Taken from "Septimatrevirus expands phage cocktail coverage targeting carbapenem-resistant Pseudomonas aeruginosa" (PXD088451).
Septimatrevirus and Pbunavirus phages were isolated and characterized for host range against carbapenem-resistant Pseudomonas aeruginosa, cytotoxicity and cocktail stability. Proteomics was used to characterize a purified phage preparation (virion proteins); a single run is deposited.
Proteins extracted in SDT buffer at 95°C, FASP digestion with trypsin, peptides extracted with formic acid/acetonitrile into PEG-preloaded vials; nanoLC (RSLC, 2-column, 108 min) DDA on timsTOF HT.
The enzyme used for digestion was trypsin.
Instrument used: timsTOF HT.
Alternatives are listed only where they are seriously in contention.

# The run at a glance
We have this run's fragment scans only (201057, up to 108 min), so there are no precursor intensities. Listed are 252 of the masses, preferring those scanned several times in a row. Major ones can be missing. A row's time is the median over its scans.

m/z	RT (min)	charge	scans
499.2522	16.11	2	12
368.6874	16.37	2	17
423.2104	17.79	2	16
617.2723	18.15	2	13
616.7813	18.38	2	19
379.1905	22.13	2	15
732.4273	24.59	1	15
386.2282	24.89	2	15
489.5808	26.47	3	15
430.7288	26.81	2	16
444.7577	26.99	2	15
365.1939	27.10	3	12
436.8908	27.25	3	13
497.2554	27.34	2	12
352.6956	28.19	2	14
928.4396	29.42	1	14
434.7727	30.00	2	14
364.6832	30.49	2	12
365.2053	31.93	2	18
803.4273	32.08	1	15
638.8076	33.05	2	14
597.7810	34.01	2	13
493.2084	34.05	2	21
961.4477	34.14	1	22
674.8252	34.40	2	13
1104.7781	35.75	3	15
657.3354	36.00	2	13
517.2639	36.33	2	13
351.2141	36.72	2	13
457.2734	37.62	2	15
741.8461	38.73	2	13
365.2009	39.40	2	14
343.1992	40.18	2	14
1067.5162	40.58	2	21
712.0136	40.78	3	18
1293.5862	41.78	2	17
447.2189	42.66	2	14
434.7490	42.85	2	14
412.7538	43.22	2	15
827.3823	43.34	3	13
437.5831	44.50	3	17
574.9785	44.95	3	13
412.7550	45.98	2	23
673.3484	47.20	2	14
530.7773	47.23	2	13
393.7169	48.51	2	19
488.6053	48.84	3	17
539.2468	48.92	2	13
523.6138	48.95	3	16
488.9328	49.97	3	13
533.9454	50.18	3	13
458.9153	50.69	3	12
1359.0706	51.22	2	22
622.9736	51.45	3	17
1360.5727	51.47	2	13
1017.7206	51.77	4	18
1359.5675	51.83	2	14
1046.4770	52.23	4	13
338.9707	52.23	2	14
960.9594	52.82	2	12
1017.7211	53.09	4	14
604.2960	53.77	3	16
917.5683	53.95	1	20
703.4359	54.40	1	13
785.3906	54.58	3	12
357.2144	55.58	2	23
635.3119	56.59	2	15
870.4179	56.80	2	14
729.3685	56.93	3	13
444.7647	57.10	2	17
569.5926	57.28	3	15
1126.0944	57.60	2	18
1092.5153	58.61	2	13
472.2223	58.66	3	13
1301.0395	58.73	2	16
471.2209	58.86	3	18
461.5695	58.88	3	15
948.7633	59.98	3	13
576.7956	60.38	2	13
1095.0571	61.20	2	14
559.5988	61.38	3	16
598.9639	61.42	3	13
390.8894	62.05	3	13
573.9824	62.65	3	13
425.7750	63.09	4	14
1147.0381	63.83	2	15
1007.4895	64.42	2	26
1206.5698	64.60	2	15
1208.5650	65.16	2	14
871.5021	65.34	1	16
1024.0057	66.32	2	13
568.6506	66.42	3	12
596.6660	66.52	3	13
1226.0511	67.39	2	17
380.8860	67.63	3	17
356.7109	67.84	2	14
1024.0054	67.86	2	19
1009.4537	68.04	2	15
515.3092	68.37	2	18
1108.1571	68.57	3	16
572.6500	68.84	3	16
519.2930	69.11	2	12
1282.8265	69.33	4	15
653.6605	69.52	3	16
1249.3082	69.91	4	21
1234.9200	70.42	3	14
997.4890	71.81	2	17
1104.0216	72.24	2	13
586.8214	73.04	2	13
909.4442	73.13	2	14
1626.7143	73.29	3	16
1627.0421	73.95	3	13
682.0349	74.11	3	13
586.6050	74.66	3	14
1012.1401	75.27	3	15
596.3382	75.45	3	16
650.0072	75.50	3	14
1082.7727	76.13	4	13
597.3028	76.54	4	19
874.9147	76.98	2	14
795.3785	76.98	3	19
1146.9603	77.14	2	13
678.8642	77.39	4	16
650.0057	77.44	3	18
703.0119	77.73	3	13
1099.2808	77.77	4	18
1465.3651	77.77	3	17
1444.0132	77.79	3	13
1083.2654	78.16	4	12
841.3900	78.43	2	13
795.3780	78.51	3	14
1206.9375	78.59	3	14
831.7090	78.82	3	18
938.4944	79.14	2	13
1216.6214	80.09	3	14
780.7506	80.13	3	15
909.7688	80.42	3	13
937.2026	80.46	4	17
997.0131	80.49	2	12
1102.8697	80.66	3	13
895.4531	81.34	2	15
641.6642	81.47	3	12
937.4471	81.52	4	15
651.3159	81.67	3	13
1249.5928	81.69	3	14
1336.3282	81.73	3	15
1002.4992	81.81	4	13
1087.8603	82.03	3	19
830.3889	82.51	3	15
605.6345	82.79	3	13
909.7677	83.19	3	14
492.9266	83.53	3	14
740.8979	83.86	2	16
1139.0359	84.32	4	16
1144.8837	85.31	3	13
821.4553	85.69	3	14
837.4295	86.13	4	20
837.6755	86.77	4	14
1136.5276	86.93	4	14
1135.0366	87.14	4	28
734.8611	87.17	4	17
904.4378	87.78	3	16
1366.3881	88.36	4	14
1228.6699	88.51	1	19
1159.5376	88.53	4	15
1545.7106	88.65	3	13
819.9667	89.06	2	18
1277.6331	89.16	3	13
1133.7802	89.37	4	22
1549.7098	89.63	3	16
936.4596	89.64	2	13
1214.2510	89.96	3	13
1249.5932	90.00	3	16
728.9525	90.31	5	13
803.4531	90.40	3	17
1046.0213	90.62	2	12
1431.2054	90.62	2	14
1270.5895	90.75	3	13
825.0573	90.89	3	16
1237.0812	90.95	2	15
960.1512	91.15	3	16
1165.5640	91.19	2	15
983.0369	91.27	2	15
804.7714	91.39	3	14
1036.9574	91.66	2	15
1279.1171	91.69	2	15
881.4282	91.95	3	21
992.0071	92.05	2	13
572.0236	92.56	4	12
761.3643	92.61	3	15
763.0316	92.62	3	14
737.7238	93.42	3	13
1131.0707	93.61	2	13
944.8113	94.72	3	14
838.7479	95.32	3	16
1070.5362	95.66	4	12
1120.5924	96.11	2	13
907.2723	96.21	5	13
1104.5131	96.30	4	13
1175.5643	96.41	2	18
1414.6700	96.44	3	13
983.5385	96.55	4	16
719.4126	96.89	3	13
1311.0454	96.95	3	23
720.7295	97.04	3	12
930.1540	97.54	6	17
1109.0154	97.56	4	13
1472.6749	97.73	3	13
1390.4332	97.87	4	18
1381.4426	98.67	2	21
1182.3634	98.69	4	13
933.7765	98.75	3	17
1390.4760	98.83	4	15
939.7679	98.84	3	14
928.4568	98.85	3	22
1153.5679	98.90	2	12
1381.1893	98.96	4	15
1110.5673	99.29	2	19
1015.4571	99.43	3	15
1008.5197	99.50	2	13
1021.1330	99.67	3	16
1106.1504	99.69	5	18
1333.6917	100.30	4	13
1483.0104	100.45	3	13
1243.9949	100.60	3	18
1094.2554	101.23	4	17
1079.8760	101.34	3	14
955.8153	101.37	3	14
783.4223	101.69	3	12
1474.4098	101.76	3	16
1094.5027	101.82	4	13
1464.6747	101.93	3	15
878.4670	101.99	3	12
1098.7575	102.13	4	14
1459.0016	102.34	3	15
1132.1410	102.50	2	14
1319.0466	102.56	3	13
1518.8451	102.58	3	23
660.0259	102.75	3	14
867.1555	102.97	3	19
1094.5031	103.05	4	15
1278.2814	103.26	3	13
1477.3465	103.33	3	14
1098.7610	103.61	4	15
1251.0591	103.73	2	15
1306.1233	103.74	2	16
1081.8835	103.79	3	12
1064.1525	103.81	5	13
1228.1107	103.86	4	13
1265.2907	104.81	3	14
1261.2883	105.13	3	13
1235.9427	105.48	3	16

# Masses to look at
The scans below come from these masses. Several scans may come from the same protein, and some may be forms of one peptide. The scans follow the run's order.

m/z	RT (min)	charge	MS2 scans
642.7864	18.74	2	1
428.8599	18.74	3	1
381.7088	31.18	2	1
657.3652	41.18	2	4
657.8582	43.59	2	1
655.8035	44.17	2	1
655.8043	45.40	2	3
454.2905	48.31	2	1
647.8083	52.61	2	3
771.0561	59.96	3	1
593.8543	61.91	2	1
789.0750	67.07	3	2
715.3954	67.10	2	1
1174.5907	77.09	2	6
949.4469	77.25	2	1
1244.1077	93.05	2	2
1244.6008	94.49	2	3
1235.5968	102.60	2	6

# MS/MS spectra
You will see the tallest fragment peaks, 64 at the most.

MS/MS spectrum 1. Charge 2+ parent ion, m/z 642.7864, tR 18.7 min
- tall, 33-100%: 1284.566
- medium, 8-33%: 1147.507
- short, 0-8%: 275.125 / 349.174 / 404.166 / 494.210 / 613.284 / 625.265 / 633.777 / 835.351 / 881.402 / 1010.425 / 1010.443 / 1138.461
Peptide: HHEGPNYTSDK
Estimated confidence: firm, 99%
Fragment ions: 275.125 is b2, 349.174 is y3, 404.166 is b3, 613.284 is y5, 633.777 is prec-H2O++, 835.351 is b7, 881.402 is y8, 1010.443 is y9, 1138.461 is b10, 1147.507 is y10, 1284.566 is prec

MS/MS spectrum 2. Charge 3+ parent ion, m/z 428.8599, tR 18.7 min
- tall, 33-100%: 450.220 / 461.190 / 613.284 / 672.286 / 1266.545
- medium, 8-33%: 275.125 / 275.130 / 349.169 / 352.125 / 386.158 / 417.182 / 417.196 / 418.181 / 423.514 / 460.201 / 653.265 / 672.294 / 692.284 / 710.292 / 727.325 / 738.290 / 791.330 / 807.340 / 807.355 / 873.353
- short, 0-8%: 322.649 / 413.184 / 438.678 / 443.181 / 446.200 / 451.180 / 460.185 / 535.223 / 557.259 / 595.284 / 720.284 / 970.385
The same neutral mass as scan 1, in a different charge state and at about the same time. Recurring here: that scan's b2, y3 and y5.
Peptide: HHEGPNYTSDK
Estimated confidence: firm, 99%
Fragment ions: 275.125 is b2, 349.169 is y3, 386.158 is b3-H2O, 418.181 is b7++, 443.181 is b4-H2O, 450.220 is y4, 460.185 is b8-NH3++, 461.190 is b4, 613.284 is y5, 672.286 is b6, 710.292 is y6-NH3, 727.325 is y6, 807.355 is y7-NH3

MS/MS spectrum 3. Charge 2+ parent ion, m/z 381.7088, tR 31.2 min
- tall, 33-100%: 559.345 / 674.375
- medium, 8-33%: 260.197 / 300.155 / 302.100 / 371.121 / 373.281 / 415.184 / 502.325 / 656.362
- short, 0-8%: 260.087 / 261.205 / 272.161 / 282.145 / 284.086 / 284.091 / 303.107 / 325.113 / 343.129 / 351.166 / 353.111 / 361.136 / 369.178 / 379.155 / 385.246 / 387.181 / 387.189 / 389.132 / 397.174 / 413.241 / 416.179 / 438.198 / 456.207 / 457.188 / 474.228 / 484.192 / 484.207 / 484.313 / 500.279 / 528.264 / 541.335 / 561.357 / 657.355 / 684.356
Peptide: not identified
Some peaks fit a peptide that may have been co-isolated: SDGEILK (2+), giving 260.087 is b3, 260.197 is y2, 373.281 is y3, 389.132 is b4, 502.325 is y4, 559.345 is y5, 674.375 is y6

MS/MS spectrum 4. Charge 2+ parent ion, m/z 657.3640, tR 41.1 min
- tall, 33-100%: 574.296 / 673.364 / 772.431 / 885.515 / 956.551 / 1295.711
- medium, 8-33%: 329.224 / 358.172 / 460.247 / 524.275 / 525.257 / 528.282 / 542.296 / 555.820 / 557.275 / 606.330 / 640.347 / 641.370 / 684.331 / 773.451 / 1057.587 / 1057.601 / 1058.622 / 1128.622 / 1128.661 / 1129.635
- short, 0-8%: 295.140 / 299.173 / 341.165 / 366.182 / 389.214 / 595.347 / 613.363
Peptide: GQATALVVNAQNK
Estimated confidence: firm, 99%
Fragment ions: 358.172 is b4, 389.214 is y3, 460.247 is y4, 542.296 is b6, 555.820 is y11-H2O++, 574.296 is y5, 673.364 is y6, 772.431 is y7, 885.515 is y8, 956.551 is y9, 1057.601 is y10

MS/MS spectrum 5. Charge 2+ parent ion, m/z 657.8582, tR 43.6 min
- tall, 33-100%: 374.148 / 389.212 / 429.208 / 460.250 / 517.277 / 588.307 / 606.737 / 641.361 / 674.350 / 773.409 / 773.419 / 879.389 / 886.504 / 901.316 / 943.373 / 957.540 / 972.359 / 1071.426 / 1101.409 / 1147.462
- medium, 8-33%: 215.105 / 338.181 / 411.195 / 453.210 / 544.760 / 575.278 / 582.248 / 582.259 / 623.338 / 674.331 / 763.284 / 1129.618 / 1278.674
Against scan 4, this peptide measures about 0.99 Da heavier. The peaks in common include scan 4's y3 and y4. Shifted by that mass: scan 4's y5 to 575.278, y6 to 674.350, y7 to 773.419, y8 to 886.504, y9 to 957.540.
Peptide: GQATALVVN(+0.98)AQNK
Estimated confidence: firm, 98%
Fragment ions: 389.212 is y3, 411.195 is b5-H2O, 429.208 is b5, 460.250 is y4, 575.278 is y5, 641.361 is b7, 674.350 is y6, 773.419 is y7, 886.504 is y8, 957.540 is y9, 1129.618 is y11

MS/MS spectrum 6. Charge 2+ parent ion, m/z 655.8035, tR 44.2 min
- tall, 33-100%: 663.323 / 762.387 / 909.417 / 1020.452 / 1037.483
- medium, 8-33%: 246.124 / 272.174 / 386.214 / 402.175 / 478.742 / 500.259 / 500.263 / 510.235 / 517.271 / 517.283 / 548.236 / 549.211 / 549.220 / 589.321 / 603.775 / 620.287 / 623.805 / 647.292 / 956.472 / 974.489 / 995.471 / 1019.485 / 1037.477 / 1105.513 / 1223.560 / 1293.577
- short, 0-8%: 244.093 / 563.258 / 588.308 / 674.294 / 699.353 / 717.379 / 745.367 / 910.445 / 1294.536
Peptide: SWQM(+15.99)VYNNPR
Estimated confidence: firm, 99%
Fragment ions: 246.124 is a2, 272.174 is y2, 386.214 is y3, 402.175 is b3, 500.259 is y4, 549.211 is b4, 603.775 is y9-NH3++, 623.805 is prec-CH4SO++, 647.292 is prec-NH3++, 663.323 is y5, 745.367 is y6-NH3, 762.387 is y6, 909.417 is y7, 1020.452 is y8-NH3, 1037.483 is y8, 1223.560 is y9

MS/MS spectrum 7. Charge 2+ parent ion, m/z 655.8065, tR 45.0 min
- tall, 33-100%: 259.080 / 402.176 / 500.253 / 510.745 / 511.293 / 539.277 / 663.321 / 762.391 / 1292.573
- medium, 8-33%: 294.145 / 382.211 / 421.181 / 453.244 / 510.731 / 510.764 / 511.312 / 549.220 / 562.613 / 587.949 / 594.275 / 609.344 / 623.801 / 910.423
Same precursor as scan 6. Shared peaks include that scan's b3, b4, y4, y5 and y6.
Peptide: SWQM(+15.99)VYNNPR
Estimated confidence: good, 90%
Fragment ions: 402.176 is b3, 500.253 is y4, 510.731 is y8-NH3++, 549.220 is b4, 623.801 is prec-CH4SO++, 663.321 is y5, 762.391 is y6

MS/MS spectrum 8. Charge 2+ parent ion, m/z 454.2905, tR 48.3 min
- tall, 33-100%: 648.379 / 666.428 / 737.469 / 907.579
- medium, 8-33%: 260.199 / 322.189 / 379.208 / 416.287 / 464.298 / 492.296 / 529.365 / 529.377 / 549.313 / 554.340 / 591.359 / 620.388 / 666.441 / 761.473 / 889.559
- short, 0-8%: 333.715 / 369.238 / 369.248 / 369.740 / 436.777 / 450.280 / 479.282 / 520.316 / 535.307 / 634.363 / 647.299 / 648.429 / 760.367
Peptide: GLAHIGVLK
Estimated confidence: firm, 99%
Fragment ions: 260.199 is y2, 322.189 is int. LAH, 333.715 is y6++, 369.238 is y7++, 379.208 is b4, 416.287 is y4, 464.298 is a5, 492.296 is b5, 529.365 is y5, 549.313 is b6, 620.388 is a7, 648.379 is b7, 666.428 is y6, 737.469 is y7, 761.473 is b8

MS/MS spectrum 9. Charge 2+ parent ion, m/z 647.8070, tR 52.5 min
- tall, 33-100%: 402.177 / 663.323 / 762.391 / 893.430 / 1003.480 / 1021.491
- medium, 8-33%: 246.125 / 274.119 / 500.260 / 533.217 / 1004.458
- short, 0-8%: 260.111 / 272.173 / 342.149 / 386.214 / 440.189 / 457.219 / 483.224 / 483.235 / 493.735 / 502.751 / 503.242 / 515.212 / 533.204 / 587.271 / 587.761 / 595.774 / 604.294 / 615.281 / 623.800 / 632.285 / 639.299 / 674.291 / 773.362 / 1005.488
Compared with scan 6, the neutral mass is about 15.99 Da lighter. Shared peaks include that scan's b3, y2, y3, y4, y5 and y6. Moved by the same mass: that scan's b4 to 533.217, y7 to 893.430, y8 to 1021.491.
Peptide: SWQMVYNNPR
Estimated confidence: firm, 99%
Fragment ions: 246.125 is a2, 272.173 is y2, 274.119 is b2, 386.214 is y3, 402.177 is b3, 483.235 is y4-NH3, 500.260 is y4, 515.212 is b4-H2O, 533.217 is b4, 595.774 is y9-NH3++, 604.294 is y9++, 632.285 is b5, 639.299 is prec-NH3++, 663.323 is y5, 762.391 is y6, 893.430 is y7, 1004.458 is y8-NH3, 1021.491 is y8

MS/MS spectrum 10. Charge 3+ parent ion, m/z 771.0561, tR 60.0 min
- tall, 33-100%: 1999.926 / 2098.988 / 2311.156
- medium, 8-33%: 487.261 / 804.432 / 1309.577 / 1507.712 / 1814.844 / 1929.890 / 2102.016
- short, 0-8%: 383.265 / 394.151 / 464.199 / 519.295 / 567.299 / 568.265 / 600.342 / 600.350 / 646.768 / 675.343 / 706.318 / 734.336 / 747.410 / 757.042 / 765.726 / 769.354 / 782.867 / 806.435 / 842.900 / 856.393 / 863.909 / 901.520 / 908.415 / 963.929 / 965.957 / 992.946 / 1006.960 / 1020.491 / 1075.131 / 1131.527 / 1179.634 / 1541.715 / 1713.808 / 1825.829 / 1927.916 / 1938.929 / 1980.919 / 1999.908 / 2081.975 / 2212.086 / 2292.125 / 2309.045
Peptide: VIVANPHGITC(+57.02)QGC(+57.02)GFINTPR
Estimated confidence: firm, 99%
Fragment ions: 383.265 is b4, 487.261 is y4, 600.350 is y5, 646.768 is y11-NH3++, 747.410 is y6, 782.867 is b15++, 804.432 is y7, 856.393 is b16++, 901.520 is b9, 1020.491 is b19++, 1131.527 is y10-H2O, 1309.577 is y11, 1507.712 is b14, 1814.844 is y16, 1938.929 is b18, 1999.926 is y18, 2081.975 is y19-NH3, 2098.988 is y19, 2212.086 is y20

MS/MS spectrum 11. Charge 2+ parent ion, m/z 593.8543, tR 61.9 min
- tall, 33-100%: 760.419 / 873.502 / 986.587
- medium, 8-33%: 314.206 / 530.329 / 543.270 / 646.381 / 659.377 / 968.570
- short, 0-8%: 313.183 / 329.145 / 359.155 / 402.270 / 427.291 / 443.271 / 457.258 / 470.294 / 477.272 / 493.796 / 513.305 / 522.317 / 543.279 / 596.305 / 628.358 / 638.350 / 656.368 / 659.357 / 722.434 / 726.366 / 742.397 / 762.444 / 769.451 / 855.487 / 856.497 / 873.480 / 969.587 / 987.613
Peptide: none found

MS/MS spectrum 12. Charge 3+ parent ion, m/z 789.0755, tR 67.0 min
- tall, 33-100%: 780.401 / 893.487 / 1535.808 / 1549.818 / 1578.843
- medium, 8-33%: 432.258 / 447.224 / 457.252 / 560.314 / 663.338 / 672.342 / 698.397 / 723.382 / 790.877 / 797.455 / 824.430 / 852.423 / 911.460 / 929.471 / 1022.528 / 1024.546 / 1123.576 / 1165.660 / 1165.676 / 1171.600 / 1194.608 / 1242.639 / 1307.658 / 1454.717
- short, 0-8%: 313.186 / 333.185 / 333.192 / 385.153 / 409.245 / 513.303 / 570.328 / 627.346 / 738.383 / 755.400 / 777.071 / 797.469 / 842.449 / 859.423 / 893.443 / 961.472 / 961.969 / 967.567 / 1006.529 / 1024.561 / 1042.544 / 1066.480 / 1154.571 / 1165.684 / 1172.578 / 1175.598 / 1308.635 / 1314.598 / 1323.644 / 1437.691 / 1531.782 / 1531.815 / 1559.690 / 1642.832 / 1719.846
Peptide: QAIISNQSSLEATEIGYQVGTR
Estimated confidence: firm, 99%
Fragment ions: 313.186 is b3, 333.185 is y3, 409.245 is b4-NH3, 432.258 is y4, 513.303 is b5, 560.314 is y5, 627.346 is b6, 723.382 is y6, 738.383 is b7-NH3, 755.400 is b7, 780.401 is y7, 824.430 is b8-H2O, 842.449 is b8, 893.487 is y8, 911.460 is b9-H2O, 929.471 is b9, 961.472 is y18-H2O++, 961.969 is y18-NH3++, 1022.528 is y9, 1024.546 is b10-H2O, 1042.544 is b10, 1123.576 is y10, 1154.571 is b11-NH3, 1171.600 is b11, 1194.608 is y11, 1242.639 is b12, 1323.644 is y12, 1454.717 is b14-H2O, 1642.832 is b16

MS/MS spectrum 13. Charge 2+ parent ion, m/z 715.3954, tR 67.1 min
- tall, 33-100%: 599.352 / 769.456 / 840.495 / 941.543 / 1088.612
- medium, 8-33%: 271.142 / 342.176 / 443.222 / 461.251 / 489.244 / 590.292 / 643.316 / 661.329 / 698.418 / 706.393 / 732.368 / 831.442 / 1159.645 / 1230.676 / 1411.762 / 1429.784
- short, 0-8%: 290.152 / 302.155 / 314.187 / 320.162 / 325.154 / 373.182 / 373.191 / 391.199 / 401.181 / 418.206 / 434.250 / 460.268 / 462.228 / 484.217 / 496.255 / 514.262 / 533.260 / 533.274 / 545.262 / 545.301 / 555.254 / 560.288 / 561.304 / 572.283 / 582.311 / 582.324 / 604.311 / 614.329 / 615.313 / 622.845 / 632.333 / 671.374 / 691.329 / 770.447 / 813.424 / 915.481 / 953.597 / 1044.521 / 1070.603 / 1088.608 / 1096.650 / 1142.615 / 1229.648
Peptide: AQAAFTAAVPVIDR
Estimated confidence: firm, 99%
Fragment ions: 271.142 is b3, 290.152 is int. AAF, 320.162 is int. AFT, 342.176 is b4, 391.199 is int. AAFT, 418.206 is int. QAAF, 461.251 is a5, 489.244 is b5, 572.283 is b6-H2O, 582.324 is y5-NH3, 590.292 is b6, 599.352 is y5, 643.316 is b7-H2O, 661.329 is b7, 698.418 is y6, 706.393 is prec-H2O++, 732.368 is b8, 769.456 is y7, 813.424 is b9-H2O, 831.442 is b9, 840.495 is y8, 941.543 is y9, 1070.603 is y10-H2O, 1088.608 is y10, 1142.615 is y11-NH3, 1159.645 is y11, 1230.676 is y12, 1429.784 is prec

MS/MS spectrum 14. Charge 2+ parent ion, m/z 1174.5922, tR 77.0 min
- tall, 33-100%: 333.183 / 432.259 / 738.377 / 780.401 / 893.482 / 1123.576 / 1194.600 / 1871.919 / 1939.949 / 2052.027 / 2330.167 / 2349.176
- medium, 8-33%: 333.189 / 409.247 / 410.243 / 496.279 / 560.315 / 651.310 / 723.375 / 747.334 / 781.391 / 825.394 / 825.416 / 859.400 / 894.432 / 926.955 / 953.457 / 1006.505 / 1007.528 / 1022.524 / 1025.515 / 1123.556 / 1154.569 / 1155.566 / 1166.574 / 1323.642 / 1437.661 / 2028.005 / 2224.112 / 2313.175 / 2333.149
Compared with scan 12, this peptide measures about 17.03 Da lighter. Shared peaks include scan 12's y5, y6, y7, y8, y9, y10, y11 and y12. Shifted by that mass: scan 12's b5 to 496.279, b7 to 738.377, b8 to 825.416, b10 to 1025.515, b11 to 1154.569.
Peptide: (-17.03)-QAIISNQSSLEATEIGYQVGTR
Estimated confidence: firm, 99%
Fragment ions: 333.189 is y3, 409.247 is b4, 432.259 is y4, 496.279 is b5, 560.315 is y5, 723.375 is y6, 738.377 is b7, 780.401 is y7, 825.416 is b8, 893.482 is y8, 894.432 is b9-H2O, 926.955 is y17++, 1007.528 is b10-H2O, 1022.524 is y9, 1025.515 is b10, 1123.576 is y10, 1154.569 is b11, 1155.566 is b11 13C, 1194.600 is y11, 1323.642 is y12, 1437.661 is b14-H2O, 1939.949 is y18

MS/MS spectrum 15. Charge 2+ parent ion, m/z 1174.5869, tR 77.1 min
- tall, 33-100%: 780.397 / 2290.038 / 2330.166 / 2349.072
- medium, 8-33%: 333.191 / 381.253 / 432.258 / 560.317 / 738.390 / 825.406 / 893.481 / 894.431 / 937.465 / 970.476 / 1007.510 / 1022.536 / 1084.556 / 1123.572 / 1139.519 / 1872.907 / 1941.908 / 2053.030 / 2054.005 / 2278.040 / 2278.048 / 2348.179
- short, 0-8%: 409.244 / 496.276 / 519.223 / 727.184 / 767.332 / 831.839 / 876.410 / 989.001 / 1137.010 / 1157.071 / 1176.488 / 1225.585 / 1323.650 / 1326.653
Same precursor as scan 14 and at about the same time. Recurring here: that scan's y3, y4, y5, y7, y8, y9, y10 and y12.
Peptide: (-17.03)-QAIISNQSSLEATEIGYQVGTR
Estimated confidence: firm, 99%
Fragment ions: 333.191 is y3, 381.253 is a4, 409.244 is b4, 432.258 is y4, 496.276 is b5, 560.317 is y5, 738.390 is b7, 780.397 is y7, 825.406 is b8, 893.481 is y8, 894.431 is b9-H2O, 970.476 is y18++, 1007.510 is b10-H2O, 1022.536 is y9, 1123.572 is y10, 1225.585 is b12, 1323.650 is y12, 1326.653 is b13, 2053.030 is y19, 2348.179 is prec

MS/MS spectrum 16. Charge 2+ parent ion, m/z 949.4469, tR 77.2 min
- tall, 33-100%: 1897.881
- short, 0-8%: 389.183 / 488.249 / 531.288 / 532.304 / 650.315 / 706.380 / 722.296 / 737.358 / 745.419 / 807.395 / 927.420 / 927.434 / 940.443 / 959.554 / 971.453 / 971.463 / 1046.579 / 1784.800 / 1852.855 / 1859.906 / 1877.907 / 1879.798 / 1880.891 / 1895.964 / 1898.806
Peptide: LPFYENYYAGGFN(+0.98)SVR
Estimated confidence: fair, 75%
Fragment ions: 650.315 is b5, 737.358 is y7, 927.420 is b7, 971.453 is y9

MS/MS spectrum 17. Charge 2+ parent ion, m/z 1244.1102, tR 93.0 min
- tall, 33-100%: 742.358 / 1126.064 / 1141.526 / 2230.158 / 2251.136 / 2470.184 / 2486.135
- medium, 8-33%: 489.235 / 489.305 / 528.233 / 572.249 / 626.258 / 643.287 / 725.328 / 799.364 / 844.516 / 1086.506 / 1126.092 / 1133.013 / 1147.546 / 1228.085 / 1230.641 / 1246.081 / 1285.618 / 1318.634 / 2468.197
Peptide: WNGDVAVGWTPDEDTLIELTAGK
Estimated confidence: good, 90%
Fragment ions: 489.305 is y5, 572.249 is b5, 626.258 is b6-NH3, 643.287 is b6, 725.328 is b7-NH3, 742.358 is b7, 844.516 is y8, 1086.506 is b10

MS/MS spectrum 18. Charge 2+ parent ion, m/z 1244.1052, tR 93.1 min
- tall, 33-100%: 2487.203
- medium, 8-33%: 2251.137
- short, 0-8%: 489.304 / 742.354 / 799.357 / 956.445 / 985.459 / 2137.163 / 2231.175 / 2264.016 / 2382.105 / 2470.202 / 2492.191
Peptide: WNGDVAVGWTPDEDTLIELTAGK
Estimated confidence: tentative, 60%
Fragment ions: 489.304 is y5, 742.354 is b7, 799.357 is b8, 985.459 is b9, 2487.203 is prec

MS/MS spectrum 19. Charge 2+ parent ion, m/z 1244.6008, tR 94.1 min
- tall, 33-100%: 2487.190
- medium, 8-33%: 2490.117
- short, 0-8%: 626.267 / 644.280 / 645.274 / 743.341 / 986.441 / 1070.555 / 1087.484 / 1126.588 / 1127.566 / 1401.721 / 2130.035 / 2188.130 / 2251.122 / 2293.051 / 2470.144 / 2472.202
Compared with scan 17, the neutral mass is about 0.98 Da heavier. Moved by the same mass: that scan's b6 to 644.280, b7 to 743.341, b10 to 1087.484.
Peptide: WN(+0.98)GDVAVGWTPDEDTLIELTAGK
Estimated confidence: tentative, 55%
Fragment ions: 626.267 is b6-H2O, 644.280 is b6, 743.341 is b7, 986.441 is b9, 1087.484 is b10, 1401.721 is y13, 2130.035 is y20

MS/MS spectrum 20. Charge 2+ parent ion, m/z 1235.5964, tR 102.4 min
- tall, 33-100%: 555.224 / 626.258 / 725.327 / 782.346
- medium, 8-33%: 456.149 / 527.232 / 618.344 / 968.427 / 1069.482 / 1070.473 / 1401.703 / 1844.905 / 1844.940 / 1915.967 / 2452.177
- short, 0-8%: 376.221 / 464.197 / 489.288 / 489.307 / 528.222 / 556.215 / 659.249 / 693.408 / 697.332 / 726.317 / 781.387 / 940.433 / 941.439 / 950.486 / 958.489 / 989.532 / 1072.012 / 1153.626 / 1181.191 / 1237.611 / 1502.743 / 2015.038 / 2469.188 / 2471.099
Peptide: WN(-17.03)GDVAVGWTPDEDTLIELTAGK
Estimated confidence: speculative, 35%
Fragment ions: 376.221 is y4, 456.149 is b4, 489.307 is y5, 555.224 is b5, 618.344 is y6, 626.258 is b6, 697.332 is a7, 725.327 is b7, 782.346 is b8, 940.433 is a9, 941.439 is a9 13C, 958.489 is y18++, 968.427 is b9, 1069.482 is b10, 1401.703 is y13, 1502.743 is y14, 1844.940 is y17, 1915.967 is y18, 2015.038 is y19

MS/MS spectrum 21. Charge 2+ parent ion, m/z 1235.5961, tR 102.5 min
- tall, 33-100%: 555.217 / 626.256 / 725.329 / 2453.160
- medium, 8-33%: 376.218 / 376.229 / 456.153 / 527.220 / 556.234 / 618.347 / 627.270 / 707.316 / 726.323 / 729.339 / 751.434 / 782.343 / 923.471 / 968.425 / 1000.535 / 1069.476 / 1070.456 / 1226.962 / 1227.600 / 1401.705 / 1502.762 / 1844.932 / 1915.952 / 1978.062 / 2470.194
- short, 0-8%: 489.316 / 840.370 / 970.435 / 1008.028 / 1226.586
Peptide: WN(-17.03)GDVAVGWTPDEDTLIELTAGK
Estimated confidence: speculative, 35%
Fragment ions: 376.218 is y4, 456.153 is b4, 555.217 is b5, 618.347 is y6, 626.256 is b6, 707.316 is b7-H2O, 725.329 is b7, 782.343 is b8, 968.425 is b9, 1008.028 is y19++, 1069.476 is b10, 1226.586 is prec-H2O++, 1401.705 is y13, 1502.762 is y14, 1844.932 is y17, 1915.952 is y18, 2470.194 is prec

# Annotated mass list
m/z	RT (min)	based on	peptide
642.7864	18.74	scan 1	HHEGPNYTSDK
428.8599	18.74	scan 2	HHEGPNYTSDK
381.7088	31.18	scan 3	unknown
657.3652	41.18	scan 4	GQATALVVNAQNK
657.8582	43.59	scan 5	GQATALVVN(+0.98)AQNK
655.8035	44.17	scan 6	SWQM(+15.99)VYNNPR
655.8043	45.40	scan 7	SWQM(+15.99)VYNNPR
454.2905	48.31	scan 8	GLAHIGVLK
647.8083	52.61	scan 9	SWQMVYNNPR
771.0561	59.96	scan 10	VIVANPHGITC(+57.02)QGC(+57.02)GFINTPR
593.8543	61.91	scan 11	unknown
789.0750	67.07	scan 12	QAIISNQSSLEATEIGYQVGTR
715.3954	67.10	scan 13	AQAAFTAAVPVIDR
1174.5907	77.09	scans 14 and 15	(-17.03)-QAIISNQSSLEATEIGYQVGTR
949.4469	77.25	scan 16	LPFYENYYAGGFN(+0.98)SVR (uncertain)
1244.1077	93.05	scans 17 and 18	WNGDVAVGWTPDEDTLIELTAGK
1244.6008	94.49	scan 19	WN(+0.98)GDVAVGWTPDEDTLIELTAGK (uncertain)
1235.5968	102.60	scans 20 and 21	WN(-17.03)GDVAVGWTPDEDTLIELTAGK (only a guess)